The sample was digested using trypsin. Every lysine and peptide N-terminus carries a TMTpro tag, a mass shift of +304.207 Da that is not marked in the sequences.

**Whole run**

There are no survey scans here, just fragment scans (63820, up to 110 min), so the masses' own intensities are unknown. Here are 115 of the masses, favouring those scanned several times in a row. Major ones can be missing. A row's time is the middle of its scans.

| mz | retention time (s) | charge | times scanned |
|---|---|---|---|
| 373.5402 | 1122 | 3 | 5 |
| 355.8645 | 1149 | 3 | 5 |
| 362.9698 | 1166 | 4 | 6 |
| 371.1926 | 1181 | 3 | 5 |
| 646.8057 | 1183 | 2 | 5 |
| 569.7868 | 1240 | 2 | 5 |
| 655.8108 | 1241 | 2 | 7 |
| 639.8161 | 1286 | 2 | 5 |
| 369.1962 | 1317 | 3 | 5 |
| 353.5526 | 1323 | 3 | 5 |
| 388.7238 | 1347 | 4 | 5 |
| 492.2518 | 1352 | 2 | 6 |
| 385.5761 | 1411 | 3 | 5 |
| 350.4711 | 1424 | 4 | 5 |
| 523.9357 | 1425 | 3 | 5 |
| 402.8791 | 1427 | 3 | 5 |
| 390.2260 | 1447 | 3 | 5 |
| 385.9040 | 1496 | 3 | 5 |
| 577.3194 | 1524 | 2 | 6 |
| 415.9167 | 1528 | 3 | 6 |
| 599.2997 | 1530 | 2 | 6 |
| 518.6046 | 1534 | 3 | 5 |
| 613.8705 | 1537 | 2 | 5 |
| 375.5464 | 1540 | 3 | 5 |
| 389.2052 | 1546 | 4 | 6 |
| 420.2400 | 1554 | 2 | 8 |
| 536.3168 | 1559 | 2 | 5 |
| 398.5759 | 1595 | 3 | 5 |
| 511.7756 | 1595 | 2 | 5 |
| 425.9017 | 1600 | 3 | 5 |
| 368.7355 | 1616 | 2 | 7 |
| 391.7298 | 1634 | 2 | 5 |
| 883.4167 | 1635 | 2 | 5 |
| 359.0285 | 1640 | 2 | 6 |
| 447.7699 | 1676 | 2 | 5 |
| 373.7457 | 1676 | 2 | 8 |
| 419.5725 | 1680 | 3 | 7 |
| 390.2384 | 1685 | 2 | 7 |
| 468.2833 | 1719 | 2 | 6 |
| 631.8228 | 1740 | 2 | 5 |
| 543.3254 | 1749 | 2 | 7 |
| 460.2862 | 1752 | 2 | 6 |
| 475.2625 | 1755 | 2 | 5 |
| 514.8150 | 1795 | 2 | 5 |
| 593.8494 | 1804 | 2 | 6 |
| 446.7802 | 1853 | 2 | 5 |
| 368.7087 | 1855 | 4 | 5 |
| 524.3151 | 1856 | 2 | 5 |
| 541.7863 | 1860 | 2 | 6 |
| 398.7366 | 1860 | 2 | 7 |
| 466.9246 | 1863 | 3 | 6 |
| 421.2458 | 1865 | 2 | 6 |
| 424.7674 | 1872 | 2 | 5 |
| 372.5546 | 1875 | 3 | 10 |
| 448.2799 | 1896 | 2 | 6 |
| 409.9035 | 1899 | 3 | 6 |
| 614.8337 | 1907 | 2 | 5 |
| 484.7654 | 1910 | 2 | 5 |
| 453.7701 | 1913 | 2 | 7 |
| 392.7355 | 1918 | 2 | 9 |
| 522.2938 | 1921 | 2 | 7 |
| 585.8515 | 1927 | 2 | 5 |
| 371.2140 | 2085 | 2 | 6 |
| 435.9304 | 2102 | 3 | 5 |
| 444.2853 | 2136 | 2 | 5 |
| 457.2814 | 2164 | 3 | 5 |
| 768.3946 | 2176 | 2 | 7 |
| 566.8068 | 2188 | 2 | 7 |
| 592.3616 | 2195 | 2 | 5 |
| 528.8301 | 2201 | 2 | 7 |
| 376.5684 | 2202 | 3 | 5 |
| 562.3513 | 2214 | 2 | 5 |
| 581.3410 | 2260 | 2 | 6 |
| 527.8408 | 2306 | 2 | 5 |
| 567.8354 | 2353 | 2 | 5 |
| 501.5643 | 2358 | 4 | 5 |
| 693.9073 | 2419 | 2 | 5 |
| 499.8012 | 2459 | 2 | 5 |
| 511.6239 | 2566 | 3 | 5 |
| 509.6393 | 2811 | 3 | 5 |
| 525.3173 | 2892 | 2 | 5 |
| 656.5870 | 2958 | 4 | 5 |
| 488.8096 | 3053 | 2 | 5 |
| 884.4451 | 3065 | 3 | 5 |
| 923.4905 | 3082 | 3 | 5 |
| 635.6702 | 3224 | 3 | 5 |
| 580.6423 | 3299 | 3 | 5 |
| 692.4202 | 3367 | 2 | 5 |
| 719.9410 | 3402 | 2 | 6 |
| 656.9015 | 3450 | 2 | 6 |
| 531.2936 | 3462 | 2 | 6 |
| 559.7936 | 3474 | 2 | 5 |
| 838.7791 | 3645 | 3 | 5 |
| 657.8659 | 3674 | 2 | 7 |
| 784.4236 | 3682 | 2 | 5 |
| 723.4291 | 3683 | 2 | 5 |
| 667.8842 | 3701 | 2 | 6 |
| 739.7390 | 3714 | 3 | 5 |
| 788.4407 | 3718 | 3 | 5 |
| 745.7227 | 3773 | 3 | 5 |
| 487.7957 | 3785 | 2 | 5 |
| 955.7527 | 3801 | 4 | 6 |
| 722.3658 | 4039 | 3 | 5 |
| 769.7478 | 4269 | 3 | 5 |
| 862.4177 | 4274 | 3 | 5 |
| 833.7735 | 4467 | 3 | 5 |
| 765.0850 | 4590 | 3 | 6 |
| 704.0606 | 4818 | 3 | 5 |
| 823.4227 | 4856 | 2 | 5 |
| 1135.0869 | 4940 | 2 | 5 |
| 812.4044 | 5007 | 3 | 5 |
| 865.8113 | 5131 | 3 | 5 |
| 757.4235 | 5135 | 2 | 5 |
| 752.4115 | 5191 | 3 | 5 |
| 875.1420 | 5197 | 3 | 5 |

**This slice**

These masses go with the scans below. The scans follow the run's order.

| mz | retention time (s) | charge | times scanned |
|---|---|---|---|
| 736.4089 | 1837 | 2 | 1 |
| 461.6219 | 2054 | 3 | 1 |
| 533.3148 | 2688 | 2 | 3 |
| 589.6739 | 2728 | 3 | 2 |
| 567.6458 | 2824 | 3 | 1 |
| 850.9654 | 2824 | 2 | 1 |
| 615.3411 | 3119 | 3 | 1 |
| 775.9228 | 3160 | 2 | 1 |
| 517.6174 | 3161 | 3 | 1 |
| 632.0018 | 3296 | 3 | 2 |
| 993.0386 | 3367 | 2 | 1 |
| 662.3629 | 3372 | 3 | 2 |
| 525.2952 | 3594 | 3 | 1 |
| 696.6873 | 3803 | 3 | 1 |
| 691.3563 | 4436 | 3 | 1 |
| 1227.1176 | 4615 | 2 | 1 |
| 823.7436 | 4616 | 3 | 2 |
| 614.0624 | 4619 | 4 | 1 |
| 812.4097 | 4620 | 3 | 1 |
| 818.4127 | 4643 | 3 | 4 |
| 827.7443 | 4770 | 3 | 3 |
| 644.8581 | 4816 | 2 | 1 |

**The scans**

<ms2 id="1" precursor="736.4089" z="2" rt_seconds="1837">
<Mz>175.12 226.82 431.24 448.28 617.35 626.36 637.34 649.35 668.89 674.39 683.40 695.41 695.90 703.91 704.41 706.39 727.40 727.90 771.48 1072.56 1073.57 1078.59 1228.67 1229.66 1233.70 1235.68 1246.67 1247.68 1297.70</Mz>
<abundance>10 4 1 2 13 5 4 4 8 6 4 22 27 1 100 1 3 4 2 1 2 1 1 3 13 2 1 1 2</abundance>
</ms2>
Identified fragments:
175.12	y_1 +R
637.34	y_5
1297.70	b_8
649.35	b_8++
771.48	b_4-CH4SO
1233.70	b_8-CH4SO
704.41	parent-CH4SO++
727.40	parent-H2O++
727.90	parent-NH3++
Likeliest peptide: M(ox)NIRPLHDR [0.90]

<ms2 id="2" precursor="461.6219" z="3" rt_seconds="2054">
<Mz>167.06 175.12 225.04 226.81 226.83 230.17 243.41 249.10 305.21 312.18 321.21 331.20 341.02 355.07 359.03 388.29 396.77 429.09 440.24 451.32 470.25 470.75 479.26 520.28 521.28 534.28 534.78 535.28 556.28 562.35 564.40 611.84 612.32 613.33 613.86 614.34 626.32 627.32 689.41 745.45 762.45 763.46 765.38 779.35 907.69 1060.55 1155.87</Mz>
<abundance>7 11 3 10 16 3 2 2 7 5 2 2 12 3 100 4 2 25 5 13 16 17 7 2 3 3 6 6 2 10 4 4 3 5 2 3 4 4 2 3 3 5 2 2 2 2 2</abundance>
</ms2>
Identified fragments: no assignments
Likeliest peptide: none found

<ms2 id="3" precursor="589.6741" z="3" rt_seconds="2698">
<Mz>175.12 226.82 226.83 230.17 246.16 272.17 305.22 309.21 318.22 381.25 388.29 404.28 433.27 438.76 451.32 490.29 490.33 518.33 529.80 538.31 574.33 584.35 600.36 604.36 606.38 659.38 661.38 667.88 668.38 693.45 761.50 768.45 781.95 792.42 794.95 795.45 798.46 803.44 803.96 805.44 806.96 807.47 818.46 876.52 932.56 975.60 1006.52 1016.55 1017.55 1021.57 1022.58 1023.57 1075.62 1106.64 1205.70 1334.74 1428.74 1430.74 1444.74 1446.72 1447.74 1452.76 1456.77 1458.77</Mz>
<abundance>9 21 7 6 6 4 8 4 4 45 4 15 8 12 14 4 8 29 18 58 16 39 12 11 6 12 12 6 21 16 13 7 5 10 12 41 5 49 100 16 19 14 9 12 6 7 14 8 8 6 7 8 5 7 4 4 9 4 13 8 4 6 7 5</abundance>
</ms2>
Identified fragments:
175.12	y_1 +R
272.17	y_2 +P
761.50	y_4 +GK
381.25	y_4++
876.52	y_5 +N(deam)
438.76	y_5++
975.60	y_6 +V
1106.64	y_7 +M
1205.70	y_8 +V
1334.74	y_9 +E
667.88	y_9++
433.27	b_1 +Q
661.38	b_3 +EV
792.42	b_4 +M
1006.52	b_6 +VN(deam)
305.22	intact tag
Likeliest peptide: QEVMVN(deam)GKPR [0.99]

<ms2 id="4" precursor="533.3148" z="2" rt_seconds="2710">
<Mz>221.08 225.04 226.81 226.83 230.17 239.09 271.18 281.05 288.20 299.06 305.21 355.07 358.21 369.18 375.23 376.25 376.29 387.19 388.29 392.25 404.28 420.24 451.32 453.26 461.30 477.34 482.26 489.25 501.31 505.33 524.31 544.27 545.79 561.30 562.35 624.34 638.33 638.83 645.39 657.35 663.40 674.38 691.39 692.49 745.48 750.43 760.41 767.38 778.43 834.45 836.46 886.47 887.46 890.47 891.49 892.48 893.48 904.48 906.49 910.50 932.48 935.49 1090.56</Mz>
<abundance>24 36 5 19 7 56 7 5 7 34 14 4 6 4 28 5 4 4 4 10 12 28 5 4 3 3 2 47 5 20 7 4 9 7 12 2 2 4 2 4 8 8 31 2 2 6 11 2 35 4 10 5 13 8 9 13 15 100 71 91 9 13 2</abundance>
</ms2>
Identified fragments:
288.20	y_2 +IR
375.23	y_3 +S
561.30	y_5 +GE
674.38	y_6 +L
392.25	b_1 +S
505.33	b_2 +L
562.35	b_3 +G
691.39	b_4 +E
778.43	b_5 +S
271.18	y_2-NH3
358.21	y_3-NH3
544.27	y_5-NH3
657.35	y_6-NH3
760.41	b_5-H2O
477.34	a_2
663.40	a_4
750.43	a_5
524.31	parent-H2O++
387.19	internal LGES
305.21	intact tag
Likeliest peptide: SLGESIR [0.90]

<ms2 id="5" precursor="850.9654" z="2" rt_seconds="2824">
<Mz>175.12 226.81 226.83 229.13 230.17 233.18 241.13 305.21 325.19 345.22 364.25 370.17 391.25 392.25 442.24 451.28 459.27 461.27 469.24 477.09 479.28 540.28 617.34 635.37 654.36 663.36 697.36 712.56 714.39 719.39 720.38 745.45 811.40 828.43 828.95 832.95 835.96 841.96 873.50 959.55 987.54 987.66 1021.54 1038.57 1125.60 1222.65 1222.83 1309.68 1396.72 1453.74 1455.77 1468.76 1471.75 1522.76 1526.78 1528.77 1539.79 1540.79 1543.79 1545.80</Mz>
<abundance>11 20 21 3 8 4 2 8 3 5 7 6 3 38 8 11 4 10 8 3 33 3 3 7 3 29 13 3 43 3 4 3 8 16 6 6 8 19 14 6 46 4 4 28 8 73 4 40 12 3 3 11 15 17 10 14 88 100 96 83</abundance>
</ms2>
Identified fragments:
175.12	y_1 +R
345.22	y_3 +VA
459.27	y_4 +N
617.34	y_6 +GT
714.39	y_7 +P
828.43	y_8 +N
1038.57	y_10 +PL
1125.60	y_11 +S
1222.65	y_12 +P
1309.68	y_13 +S
392.25	b_1 +S
479.28	b_2 +S
663.36	b_4 +PS
873.50	b_6 +PL
987.54	b_7 +N
1455.77	b_12
229.13	y_2-NH3
442.24	y_4-NH3
697.36	y_7-NH3
811.40	y_8-NH3
1021.54	y_10-NH3
461.27	b_2-H2O
364.25	a_1
451.28	a_2
635.37	a_4
959.55	a_7
841.96	parent-H2O++
325.19	internal PLN
370.17	internal NPGT
469.24	internal PGTNV
540.28	internal PGTNVA
305.21	intact tag
Likeliest peptide: SSPSPLNPGTNVAR [0.99]

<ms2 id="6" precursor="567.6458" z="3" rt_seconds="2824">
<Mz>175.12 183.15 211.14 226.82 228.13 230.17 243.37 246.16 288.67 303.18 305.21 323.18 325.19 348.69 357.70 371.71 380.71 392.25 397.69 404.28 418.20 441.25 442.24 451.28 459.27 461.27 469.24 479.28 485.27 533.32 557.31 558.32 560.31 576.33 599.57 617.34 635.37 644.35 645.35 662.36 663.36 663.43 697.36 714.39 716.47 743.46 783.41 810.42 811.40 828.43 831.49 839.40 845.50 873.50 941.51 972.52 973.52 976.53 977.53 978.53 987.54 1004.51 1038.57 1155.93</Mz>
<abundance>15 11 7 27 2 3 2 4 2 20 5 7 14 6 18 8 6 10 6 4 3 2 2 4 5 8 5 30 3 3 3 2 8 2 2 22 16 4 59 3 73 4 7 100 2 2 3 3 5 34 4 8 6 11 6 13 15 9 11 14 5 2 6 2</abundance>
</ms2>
Same neutral mass as scan 5, at another charge and at about the same time. The peaks in common include scan 5's b_6, b_7, y_1, y_4, y_6, y_7, y_8 and y_10.
Identified fragments:
175.12	y_1 +R
246.16	y_2 +A
459.27	y_4 +NV
560.31	y_5 +T
617.34	y_6 +G
714.39	y_7 +P
357.70	y_7++
828.43	y_8 +N
941.51	y_9 +L
1038.57	y_10 +P
392.25	b_1 +S
479.28	b_2 +S
576.33	b_3 +P
663.36	b_4 +S
873.50	b_6 +PL
987.54	b_7 +N
442.24	y_4-NH3
697.36	y_7-NH3
348.69	y_7-H2O++
810.42	y_8-H2O
811.40	y_8-NH3
461.27	b_2-H2O
558.32	b_3-H2O
645.35	b_4-H2O
451.28	a_2
635.37	a_4
845.50	a_6
183.15	internal PL-CO
211.14	internal PL
228.13	internal LN
325.19	internal PLN
469.24	internal PGTNV
305.21	intact tag
Likeliest peptide: SSPSPLNPGTNVAR [0.99]

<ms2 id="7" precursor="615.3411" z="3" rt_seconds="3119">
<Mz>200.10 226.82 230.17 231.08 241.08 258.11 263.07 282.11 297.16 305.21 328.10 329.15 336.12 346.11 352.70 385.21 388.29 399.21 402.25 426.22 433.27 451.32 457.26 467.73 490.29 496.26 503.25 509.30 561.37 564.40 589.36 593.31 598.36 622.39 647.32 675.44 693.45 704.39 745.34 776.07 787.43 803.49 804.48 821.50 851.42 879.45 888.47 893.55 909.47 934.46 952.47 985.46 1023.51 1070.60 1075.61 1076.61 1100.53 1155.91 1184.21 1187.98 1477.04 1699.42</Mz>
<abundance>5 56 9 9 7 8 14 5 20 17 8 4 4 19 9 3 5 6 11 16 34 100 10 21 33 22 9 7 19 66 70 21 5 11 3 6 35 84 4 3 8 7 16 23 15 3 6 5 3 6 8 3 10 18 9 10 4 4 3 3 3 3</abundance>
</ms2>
Identified fragments:
451.32	y_1 +K
564.40	y_2 +L
693.45	y_3 +E
821.50	y_4 +Q
433.27	b_1 +Q
490.29	b_2 +G
589.36	b_3 +V
704.39	b_4 +D
851.42	b_5 +M(ox)
952.47	b_6 +T
1023.51	b_7 +A
675.44	y_3-H2O
803.49	y_4-H2O
804.48	y_4-NH3
402.25	y_4-H2O++
787.43	b_5-CH4SO
934.46	b_6-H2O
561.37	a_3
200.10	internal AQ
258.11	internal QE
263.07	internal DM(ox)
329.15	internal AQE
305.21	intact tag
Likeliest peptide: QGVDM(ox)TAQELK [0.99]

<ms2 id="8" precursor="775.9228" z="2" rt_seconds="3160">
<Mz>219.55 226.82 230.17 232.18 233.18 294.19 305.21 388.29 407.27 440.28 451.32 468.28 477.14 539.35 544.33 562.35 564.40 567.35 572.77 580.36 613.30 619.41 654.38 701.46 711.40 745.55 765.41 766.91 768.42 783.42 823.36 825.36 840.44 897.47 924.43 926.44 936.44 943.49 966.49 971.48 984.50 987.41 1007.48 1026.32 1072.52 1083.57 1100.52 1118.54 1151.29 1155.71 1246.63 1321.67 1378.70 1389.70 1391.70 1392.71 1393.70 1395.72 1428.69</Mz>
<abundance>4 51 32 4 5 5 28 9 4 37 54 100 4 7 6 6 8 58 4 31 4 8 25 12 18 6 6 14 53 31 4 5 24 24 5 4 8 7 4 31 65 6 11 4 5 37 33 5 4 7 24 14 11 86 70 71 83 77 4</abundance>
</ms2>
Identified fragments:
451.32	y_1 +K
580.36	y_2 +E
711.40	y_3 +M
768.42	y_4 +G
897.47	y_5 +E
984.50	y_6 +S
1083.57	y_7 +V
468.28	b_1 +Y
567.35	b_2 +V
654.38	b_3 +S
783.42	b_4 +E
840.44	b_5 +G
971.48	b_6 +M
1100.52	b_7 +E
562.35	y_2-H2O
966.49	y_6-H2O
765.41	b_4-H2O
440.28	a_1
539.35	a_2
943.49	a_6
1072.52	a_7
766.91	parent-H2O++
305.21	intact tag
Likeliest peptide: YVSEGMEK [0.99]

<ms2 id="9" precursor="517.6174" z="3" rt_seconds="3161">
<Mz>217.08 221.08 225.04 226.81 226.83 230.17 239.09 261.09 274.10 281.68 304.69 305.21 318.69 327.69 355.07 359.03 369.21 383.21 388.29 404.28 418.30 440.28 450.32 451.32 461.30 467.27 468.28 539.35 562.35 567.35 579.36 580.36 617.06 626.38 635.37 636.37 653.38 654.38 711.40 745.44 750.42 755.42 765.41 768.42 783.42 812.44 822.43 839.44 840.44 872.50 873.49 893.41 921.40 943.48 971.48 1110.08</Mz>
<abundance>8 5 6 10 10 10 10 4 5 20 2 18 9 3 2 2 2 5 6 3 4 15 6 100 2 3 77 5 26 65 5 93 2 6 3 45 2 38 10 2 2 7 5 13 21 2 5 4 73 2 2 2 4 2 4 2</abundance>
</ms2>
Same neutral mass as scan 8, at another charge and at about the same time. The peaks in common include scan 8's b_3, b_4, b_5, b_6, y_1, y_2, y_3 and y_4.
Identified fragments:
451.32	y_1 +K
580.36	y_2 +E
711.40	y_3 +M
768.42	y_4 +G
468.28	b_1 +Y
567.35	b_2 +V
654.38	b_3 +S
783.42	b_4 +E
840.44	b_5 +G
971.48	b_6 +M
562.35	y_2-H2O
281.68	y_2-H2O++
750.42	y_4-H2O
636.37	b_3-H2O
765.41	b_4-H2O
822.43	b_5-H2O
440.28	a_1
539.35	a_2
626.38	a_3
755.42	a_4
812.44	a_5
943.48	a_6
217.08	internal SE
261.09	internal ME
274.10	internal SEG
305.21	intact tag
Likeliest peptide: YVSEGMEK [0.99]

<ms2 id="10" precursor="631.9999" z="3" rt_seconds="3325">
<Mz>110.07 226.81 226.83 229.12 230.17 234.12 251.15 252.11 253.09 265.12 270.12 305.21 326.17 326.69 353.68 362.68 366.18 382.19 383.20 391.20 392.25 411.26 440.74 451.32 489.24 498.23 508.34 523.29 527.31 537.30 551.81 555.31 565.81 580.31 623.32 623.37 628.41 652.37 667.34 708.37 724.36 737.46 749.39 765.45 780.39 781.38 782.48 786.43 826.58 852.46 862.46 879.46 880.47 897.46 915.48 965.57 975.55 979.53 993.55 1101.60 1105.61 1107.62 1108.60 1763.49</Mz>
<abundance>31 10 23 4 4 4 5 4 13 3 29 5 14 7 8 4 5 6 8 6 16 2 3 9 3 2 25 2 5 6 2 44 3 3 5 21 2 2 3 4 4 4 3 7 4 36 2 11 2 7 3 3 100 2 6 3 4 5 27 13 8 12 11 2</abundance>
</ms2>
Identified fragments:
451.32	y_1 +K
508.34	y_2 +G
623.37	y_3 +D
786.43	y_4 +Y
915.48	y_5 +E
392.25	b_1 +S
523.29	b_2 +M
580.31	b_3 +G
667.34	b_4 +S
724.36	b_5 +G
781.38	b_6 +G
880.47	b_7 +V
979.53	b_8 +V
897.46	y_5-H2O
852.46	a_7
305.21	intact tag
Likeliest peptide: SMGSGGVVEYDGK [0.99]

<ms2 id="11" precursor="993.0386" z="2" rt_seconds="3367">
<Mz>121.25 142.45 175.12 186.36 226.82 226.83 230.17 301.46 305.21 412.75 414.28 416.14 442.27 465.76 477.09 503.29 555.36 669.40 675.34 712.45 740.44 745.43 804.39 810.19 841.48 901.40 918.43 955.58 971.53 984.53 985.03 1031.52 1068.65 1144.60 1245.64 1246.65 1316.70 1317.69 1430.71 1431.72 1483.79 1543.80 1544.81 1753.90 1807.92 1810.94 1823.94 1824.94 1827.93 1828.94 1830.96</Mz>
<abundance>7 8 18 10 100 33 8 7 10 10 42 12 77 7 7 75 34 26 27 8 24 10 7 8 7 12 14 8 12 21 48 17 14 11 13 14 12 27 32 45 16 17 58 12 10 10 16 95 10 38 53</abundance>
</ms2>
Identified fragments:
175.12	y_1 +R
503.29	y_4 +INT
675.34	y_6 +GD
804.39	y_7 +E
918.43	y_8 +N
1031.52	y_9 +I
1144.60	y_10 +I
1245.64	y_11 +T
1316.70	y_12 +A
1430.71	y_13 +N
1543.80	y_14 +L
442.27	b_1 +H
555.36	b_2 +L
669.40	b_3 +N
740.44	b_4 +A
841.48	b_5 +T
1810.94	b_14
901.40	y_8-NH3
414.28	a_1
712.45	a_4
984.53	parent-NH3++
416.14	internal NEGD
305.21	intact tag
985.03	parent-NH3++ M+1
1246.65	y_11 M+1
1431.72	y_13 M+1
Likeliest peptide: HLNATIINEGDINTR [0.99]

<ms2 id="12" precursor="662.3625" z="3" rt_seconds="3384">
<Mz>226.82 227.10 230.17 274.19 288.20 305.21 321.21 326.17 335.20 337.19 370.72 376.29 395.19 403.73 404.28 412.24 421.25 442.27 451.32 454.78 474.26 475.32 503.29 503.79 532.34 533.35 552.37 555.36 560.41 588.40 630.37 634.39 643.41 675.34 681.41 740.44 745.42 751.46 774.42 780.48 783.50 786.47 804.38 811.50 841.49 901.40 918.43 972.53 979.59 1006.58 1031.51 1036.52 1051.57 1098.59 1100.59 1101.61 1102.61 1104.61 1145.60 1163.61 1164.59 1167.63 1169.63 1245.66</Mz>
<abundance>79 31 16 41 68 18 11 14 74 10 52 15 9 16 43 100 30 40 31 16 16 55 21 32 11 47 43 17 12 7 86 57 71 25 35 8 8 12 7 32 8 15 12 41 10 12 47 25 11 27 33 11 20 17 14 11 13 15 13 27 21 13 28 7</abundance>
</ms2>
Same neutral mass as scan 11, in a different charge state and at about the same time. The peaks in common include scan 11's b_2, b_4, b_5, y_4, y_6, y_7, y_8 and y_9.
Identified fragments:
503.29	y_4
675.34	y_6 +GD
804.38	y_7 +E
918.43	y_8 +N
1031.51	y_9 +I
442.27	b_1 +H
555.36	b_2 +L
335.20	b_3++ +N
740.44	b_4 +A
370.72	b_4++
841.49	b_5 +T
421.25	b_5++
901.40	y_8-NH3
412.24	b_5-H2O++
305.21	intact tag
Likeliest peptide: HLNATIINEGDINTR [0.99]

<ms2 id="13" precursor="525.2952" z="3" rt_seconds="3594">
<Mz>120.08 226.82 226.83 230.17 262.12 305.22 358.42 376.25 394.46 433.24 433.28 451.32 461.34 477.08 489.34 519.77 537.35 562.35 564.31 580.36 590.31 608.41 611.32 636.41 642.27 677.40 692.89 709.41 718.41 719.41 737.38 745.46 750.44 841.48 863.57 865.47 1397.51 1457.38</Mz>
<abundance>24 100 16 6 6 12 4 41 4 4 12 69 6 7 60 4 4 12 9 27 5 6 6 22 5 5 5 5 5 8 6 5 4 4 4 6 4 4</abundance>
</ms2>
Identified fragments:
451.32	y_1 +K
580.36	y_2 +E
709.41	y_3 +E
376.25	b_1 +A
489.34	b_2 +I
636.41	b_3 +F
750.44	b_4 +N
865.47	b_5 +D
562.35	y_2-H2O
461.34	a_2
608.41	a_3
262.12	internal FN
120.08	F immonium
305.22	intact tag
Likeliest peptide: AIFNDEEK [0.99]

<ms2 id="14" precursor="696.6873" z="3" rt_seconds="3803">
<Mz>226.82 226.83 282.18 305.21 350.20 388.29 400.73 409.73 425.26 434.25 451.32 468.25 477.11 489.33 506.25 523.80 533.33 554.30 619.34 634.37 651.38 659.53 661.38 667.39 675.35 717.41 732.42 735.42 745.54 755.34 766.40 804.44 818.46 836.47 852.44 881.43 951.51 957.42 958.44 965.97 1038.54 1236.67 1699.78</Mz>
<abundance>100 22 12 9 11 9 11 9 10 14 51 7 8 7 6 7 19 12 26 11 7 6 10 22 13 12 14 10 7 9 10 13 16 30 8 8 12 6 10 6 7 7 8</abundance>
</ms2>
Identified fragments:
425.26	y_3 +HLR
554.30	y_4 +E
667.39	y_5 +I
804.44	y_6 +H
951.51	y_7 +F
619.34	b_3 +ANE
732.42	b_4 +L
305.21	intact tag
Likeliest peptide: ANELM(ox)EEFHIEHLR [0.99]

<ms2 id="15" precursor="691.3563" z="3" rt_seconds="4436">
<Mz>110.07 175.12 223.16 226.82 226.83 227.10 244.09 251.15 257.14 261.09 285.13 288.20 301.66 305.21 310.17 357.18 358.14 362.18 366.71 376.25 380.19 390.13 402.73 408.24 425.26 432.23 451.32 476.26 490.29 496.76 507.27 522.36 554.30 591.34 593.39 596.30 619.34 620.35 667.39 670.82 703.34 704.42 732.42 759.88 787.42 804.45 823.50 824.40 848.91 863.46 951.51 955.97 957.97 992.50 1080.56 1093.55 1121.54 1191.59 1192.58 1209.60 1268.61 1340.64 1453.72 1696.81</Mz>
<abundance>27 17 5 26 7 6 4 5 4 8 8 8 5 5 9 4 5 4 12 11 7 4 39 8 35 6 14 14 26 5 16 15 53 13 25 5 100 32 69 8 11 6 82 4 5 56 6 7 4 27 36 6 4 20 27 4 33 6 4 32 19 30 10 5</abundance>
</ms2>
Against scan 14, this peptide measures about 15.99 Da lighter. Shared peaks include that scan's b_3, b_4, y_3, y_4, y_5, y_6 and y_7.
Identified fragments:
175.12	y_1 +R
288.20	y_2 +L
425.26	y_3 +H
554.30	y_4 +E
667.39	y_5 +I
804.45	y_6 +H
402.73	y_6++
951.51	y_7 +F
476.26	y_7++
1080.56	y_8 +E
1209.60	y_9 +E
1340.64	y_10 +M
670.82	y_10++
1453.72	y_11 +L
1696.81	y_13 +NE
848.91	y_13++
376.25	b_1 +A
490.29	b_2 +N
619.34	b_3 +E
732.42	b_4 +L
863.46	b_5 +M
992.50	b_6 +E
1121.54	b_7 +E
1268.61	b_8 +F
703.34	b_9++ +H
759.88	b_10++ +I
824.40	b_11++ +E
408.24	y_3-NH3
787.42	y_6-NH3
1191.59	y_9-H2O
1192.58	y_9-NH3
596.30	y_9-H2O++
591.34	a_3
704.42	a_4
1093.55	a_7
223.16	internal HI-CO
244.09	internal NE
251.15	internal HI
257.14	internal FH-CO
261.09	internal ME
285.13	internal FH
357.18	internal NEL
362.18	internal HIE-H2O
380.19	internal HIE
390.13	internal MEE
110.07	H immonium
305.21	intact tag
Likeliest peptide: ANELMEEFHIEHLR [0.99]

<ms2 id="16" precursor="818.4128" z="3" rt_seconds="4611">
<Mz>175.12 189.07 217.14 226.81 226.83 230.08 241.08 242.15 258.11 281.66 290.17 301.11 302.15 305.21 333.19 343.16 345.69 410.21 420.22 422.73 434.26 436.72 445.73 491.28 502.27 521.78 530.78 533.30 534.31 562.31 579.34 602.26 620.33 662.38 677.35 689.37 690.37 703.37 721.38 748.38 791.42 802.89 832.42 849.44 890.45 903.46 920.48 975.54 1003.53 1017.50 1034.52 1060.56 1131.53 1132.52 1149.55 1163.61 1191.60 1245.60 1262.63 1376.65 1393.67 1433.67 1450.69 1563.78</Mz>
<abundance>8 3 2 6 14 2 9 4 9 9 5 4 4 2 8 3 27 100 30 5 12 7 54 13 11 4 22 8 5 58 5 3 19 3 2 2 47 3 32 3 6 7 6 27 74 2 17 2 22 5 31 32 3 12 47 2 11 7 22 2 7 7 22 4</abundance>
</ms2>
Identified fragments:
175.12	y_1 +R
333.19	y_3 +GT
420.22	y_4 +S
533.30	y_5 +I
620.33	y_6 +S
721.38	y_7 +T
849.44	y_8 +Q
920.48	y_9 +A
1034.52	y_10 +N
1149.55	y_11 +D
1262.63	y_12 +L
1393.67	y_13 +M
1450.69	y_14 +G
1563.78	y_15 +L
434.26	b_1 +E
491.28	b_2 +G
562.31	b_3 +A
690.37	b_4 +Q
890.45	b_6 +EA
1003.53	b_7 +L
1060.56	b_8 +G
1191.60	b_9 +M
703.37	y_7-H2O
832.42	y_8-NH3
903.46	y_9-NH3
1017.50	y_10-NH3
1131.53	y_11-H2O
1132.52	y_11-NH3
1245.60	y_12-NH3
1376.65	y_13-NH3
1433.67	y_14-NH3
534.31	a_3
662.38	a_4
975.54	a_7
1163.61	a_9
189.07	internal GM
230.08	internal DN
242.15	internal ALG
258.11	internal QE
301.11	internal DNA
302.15	internal LGM
343.16	internal LDN
305.21	intact tag
Likeliest peptide: EGAQEALGMLDNAQTSISGTR [0.99]

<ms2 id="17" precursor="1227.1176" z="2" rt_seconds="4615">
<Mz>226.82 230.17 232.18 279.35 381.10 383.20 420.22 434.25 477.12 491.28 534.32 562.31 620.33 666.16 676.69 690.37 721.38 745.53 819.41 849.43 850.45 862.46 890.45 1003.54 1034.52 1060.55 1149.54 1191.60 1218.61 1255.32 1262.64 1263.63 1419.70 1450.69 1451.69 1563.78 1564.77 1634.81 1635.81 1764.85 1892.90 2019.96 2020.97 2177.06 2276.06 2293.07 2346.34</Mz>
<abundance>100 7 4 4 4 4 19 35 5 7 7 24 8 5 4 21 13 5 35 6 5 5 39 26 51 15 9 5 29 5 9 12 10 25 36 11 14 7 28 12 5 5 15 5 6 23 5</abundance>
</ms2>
The same neutral mass as scan 16, at another charge and at about the same time. Shared peaks include that scan's y_6, y_7, y_8, y_10, y_11, y_12, y_14 and y_15.
Identified fragments:
420.22	y_4
620.33	y_6 +SI
721.38	y_7 +T
849.43	y_8 +Q
1034.52	y_10 +NA
1149.54	y_11 +D
1262.64	y_12 +L
1450.69	y_14 +GM
1563.78	y_15 +L
1634.81	y_16 +A
2019.96	y_20
434.25	b_1 +E
491.28	b_2 +G
562.31	b_3 +A
690.37	b_4 +Q
819.41	b_5 +E
890.45	b_6 +A
1003.54	b_7 +L
1060.55	b_8 +G
1191.60	b_9 +M
1419.70	b_11 +LD
534.32	a_3
862.46	a_6
1218.61	parent-NH3++
1451.69	y_14 M+1
1564.77	y_15 M+1
Likeliest peptide: EGAQEALGMLDNAQTSISGTR [0.99]

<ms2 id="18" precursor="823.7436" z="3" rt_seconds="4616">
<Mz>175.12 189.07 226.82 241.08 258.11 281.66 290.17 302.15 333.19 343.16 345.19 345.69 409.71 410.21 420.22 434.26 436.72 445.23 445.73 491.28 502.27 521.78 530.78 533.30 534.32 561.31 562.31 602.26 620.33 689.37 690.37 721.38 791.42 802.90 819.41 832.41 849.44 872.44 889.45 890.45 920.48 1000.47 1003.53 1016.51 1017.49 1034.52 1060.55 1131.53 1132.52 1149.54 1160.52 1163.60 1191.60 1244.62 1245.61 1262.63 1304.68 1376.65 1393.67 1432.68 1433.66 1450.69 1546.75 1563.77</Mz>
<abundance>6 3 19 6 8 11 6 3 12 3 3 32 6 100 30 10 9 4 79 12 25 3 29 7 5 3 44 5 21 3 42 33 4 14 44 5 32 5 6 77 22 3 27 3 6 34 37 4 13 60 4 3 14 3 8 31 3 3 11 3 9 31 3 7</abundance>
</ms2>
Against scan 17, this peptide measures about 15.99 Da heavier. The peaks in common include that scan's b_8, y_4, y_6, y_7, y_8, y_10, y_11 and y_12.
Identified fragments:
175.12	y_1 +R
333.19	y_3 +GT
420.22	y_4 +S
533.30	y_5 +I
620.33	y_6 +S
721.38	y_7 +T
849.44	y_8 +Q
920.48	y_9 +A
1034.52	y_10 +N
1149.54	y_11 +D
1262.63	y_12 +L
434.26	b_1 +E
491.28	b_2 +G
562.31	b_3 +A
690.37	b_4 +Q
819.41	b_5 +E
890.45	b_6 +A
1003.53	b_7 +L
1060.55	b_8 +G
832.41	y_8-NH3
1016.51	y_10-H2O
1017.49	y_10-NH3
1131.53	y_11-H2O
1132.52	y_11-NH3
1244.62	y_12-H2O
1245.61	y_12-NH3
872.44	b_6-H2O
534.32	a_3
791.42	a_5
258.11	internal QE
343.16	internal LDN
Likeliest peptide: EGAQEALGM(ox)LDNAQTSISGTR [0.99]

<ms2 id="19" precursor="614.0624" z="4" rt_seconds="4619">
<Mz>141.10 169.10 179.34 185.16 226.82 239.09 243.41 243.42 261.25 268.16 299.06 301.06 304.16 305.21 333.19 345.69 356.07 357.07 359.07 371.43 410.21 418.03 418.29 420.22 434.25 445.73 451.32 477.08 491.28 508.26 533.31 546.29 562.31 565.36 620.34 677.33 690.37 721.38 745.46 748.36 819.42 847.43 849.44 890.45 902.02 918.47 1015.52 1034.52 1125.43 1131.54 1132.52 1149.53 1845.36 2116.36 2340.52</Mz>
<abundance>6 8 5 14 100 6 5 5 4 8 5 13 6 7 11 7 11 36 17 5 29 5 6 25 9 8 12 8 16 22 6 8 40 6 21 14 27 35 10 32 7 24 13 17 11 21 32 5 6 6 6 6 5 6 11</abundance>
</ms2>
The same neutral mass as scan 17, at another charge and at about the same time. Recurring here: scan 17's b_5, b_6, y_4, y_6, y_7, y_8, y_10 and y_11.
Identified fragments:
333.19	y_3 +GTR
420.22	y_4 +S
533.31	y_5 +I
620.34	y_6 +S
721.38	y_7 +T
849.44	y_8 +Q
1034.52	y_10 +NA
1149.53	y_11 +D
434.25	b_1 +E
491.28	b_2 +G
562.31	b_3 +A
690.37	b_4 +Q
819.42	b_5 +E
890.45	b_6 +A
1131.54	y_11-H2O
1132.52	y_11-NH3
305.21	intact tag
Likeliest peptide: EGAQEALGMLDNAQTSISGTR [0.99]

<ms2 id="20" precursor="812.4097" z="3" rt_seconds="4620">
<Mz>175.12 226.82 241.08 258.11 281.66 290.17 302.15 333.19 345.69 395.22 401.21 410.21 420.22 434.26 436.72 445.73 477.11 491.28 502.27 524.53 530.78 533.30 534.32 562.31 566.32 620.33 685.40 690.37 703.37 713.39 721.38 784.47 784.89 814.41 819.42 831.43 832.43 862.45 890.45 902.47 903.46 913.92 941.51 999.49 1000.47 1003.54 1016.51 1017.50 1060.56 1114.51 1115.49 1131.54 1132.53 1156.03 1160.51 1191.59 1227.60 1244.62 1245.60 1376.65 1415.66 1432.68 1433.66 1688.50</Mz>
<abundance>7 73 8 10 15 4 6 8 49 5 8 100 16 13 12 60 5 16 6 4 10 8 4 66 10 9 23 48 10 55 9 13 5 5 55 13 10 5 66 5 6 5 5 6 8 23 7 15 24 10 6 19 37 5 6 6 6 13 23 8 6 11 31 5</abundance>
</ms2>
Against scan 16, this peptide measures about 18.01 Da lighter. Recurring here: that scan's b_7, b_8, b_9, y_1, y_3, y_4, y_5 and y_6. Shifted by that mass: scan 16's y_7 to 703.37, y_8 to 831.43, y_9 to 902.47, y_10 to 1016.51, y_11 to 1131.54.
Identified fragments:
175.12	y_1 +R
333.19	y_3 +GT
420.22	y_4 +S
533.30	y_5 +I
620.33	y_6 +S
703.37	y_7 +T(-h2o)
831.43	y_8 +Q
902.47	y_9 +A
1016.51	y_10 +N
1131.54	y_11 +D
1244.62	y_12 +L
1432.68	y_14 +GM
434.26	b_1 +E
491.28	b_2 +G
562.31	b_3 +A
690.37	b_4 +Q
819.42	b_5 +E
890.45	b_6 +A
1003.54	b_7 +L
1060.56	b_8 +G
1191.59	b_9 +M
814.41	y_8-NH3
999.49	y_10-NH3
1114.51	y_11-NH3
1227.60	y_12-NH3
1415.66	y_14-NH3
534.32	a_3
862.45	a_6
258.11	internal QE
302.15	internal LGM
Likeliest peptide: EGAQEALGMLDNAQT(-h2o)SISGTR [0.75]

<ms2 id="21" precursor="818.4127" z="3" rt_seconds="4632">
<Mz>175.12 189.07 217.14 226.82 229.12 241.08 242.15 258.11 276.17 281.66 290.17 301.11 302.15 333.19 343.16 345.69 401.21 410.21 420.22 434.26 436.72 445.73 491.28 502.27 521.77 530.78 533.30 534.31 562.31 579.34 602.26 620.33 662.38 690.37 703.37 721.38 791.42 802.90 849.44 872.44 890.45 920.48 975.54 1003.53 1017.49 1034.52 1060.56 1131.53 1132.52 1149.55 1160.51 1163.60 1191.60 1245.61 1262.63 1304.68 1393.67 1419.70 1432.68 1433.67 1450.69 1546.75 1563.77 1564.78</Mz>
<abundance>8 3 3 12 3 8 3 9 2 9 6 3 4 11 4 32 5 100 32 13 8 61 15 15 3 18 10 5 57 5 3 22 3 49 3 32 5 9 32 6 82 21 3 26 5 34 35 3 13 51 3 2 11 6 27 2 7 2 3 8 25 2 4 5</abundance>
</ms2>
The same precursor as scan 16 and at about the same time. Shared peaks include that scan's y_8, y_9, y_10, y_11, y_12, y_13, y_14 and y_15.
Identified fragments:
175.12	y_1 +R
276.17	y_2 +T
333.19	y_3 +G
420.22	y_4 +S
533.30	y_5 +I
620.33	y_6 +S
721.38	y_7 +T
849.44	y_8 +Q
920.48	y_9 +A
1034.52	y_10 +N
1149.55	y_11 +D
1262.63	y_12 +L
1393.67	y_13 +M
1450.69	y_14 +G
1563.77	y_15 +L
434.26	b_1 +E
491.28	b_2 +G
562.31	b_3 +A
690.37	b_4 +Q
890.45	b_6 +EA
1003.53	b_7 +L
1060.56	b_8 +G
1191.60	b_9 +M
1304.68	b_10 +L
1419.70	b_11 +D
703.37	y_7-H2O
1017.49	y_10-NH3
1131.53	y_11-H2O
1132.52	y_11-NH3
1245.61	y_12-NH3
1432.68	y_14-H2O
1433.67	y_14-NH3
1546.75	y_15-NH3
872.44	b_6-H2O
534.31	a_3
662.38	a_4
975.54	a_7
1163.60	a_9
189.07	internal GM
229.12	internal LD
242.15	internal ALG
258.11	internal QE
301.11	internal DNA
302.15	internal LGM
343.16	internal LDN
1564.78	y_15 M+1
Likeliest peptide: EGAQEALGMLDNAQTSISGTR [0.99]

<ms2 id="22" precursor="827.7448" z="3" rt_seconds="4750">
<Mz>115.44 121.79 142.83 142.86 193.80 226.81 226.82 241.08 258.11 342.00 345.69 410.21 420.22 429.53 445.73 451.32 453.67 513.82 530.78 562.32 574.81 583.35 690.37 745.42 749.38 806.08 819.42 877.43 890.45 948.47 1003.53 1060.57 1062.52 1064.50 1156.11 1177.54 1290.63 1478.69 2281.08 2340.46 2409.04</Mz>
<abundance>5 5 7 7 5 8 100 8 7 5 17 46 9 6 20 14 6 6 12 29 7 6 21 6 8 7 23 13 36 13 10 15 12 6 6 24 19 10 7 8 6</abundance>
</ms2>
Compared with scan 17, the neutral mass is about 27.99 Da heavier. Recurring here: scan 17's b_3, b_4, b_5, b_6, b_7, b_8 and y_4. Shifted by that mass: scan 17's y_7 to 749.38, y_8 to 877.43, y_10 to 1062.52, y_11 to 1177.54, y_12 to 1290.63.
Identified fragments:
420.22	y_4
749.38	y_7 +TS(fo)I
877.43	y_8 +Q
948.47	y_9 +A
1062.52	y_10 +N
1177.54	y_11 +D
1290.63	y_12 +L
1478.69	y_14 +GM
562.32	b_3 +EGA
690.37	b_4 +Q
819.42	b_5 +E
890.45	b_6 +A
1003.53	b_7 +L
1060.57	b_8 +G
258.11	internal QE
Likeliest peptide: EGAQEALGMLDNAQTS(fo)ISGTR [0.50]; else EGAQEALGMLDNAQT(fo)SISGTR [0.35]

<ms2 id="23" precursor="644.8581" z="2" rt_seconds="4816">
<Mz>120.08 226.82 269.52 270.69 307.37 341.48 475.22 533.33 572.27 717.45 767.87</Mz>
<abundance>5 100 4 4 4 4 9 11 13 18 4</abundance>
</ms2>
Identified fragments:
475.22	y_4
572.27	y_5 +P
533.33	b_2 +EV
717.45	b_4 +LA
120.08	F immonium
Likeliest peptide: EVLAPPPFD [0.90]

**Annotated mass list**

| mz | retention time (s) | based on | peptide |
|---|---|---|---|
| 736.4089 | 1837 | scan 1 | M(ox)NIRPLHDR |
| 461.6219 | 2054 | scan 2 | not assigned |
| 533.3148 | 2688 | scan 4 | SLGESIR |
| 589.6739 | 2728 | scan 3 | QEVMVN(deam)GKPR |
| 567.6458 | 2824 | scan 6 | SSPSPLNPGTNVAR |
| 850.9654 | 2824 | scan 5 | SSPSPLNPGTNVAR |
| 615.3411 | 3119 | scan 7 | QGVDM(ox)TAQELK |
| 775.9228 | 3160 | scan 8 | YVSEGMEK |
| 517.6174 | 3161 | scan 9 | YVSEGMEK |
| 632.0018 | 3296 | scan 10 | SMGSGGVVEYDGK |
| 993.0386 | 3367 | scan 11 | HLNATIINEGDINTR |
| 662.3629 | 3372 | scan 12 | HLNATIINEGDINTR |
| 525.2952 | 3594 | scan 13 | AIFNDEEK |
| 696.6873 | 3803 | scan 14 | ANELM(ox)EEFHIEHLR |
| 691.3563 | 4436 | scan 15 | ANELMEEFHIEHLR |
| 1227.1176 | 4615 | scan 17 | EGAQEALGMLDNAQTSISGTR |
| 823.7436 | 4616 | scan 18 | EGAQEALGM(ox)LDNAQTSISGTR |
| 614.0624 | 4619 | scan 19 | EGAQEALGMLDNAQTSISGTR |
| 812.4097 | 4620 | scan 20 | EGAQEALGMLDNAQT(-h2o)SISGTR (uncertain) |
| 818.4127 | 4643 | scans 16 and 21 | EGAQEALGMLDNAQTSISGTR |
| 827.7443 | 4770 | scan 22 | EGAQEALGMLDNAQTS(fo)ISGTR (site uncertain) |
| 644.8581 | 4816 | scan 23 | EVLAPPPFD |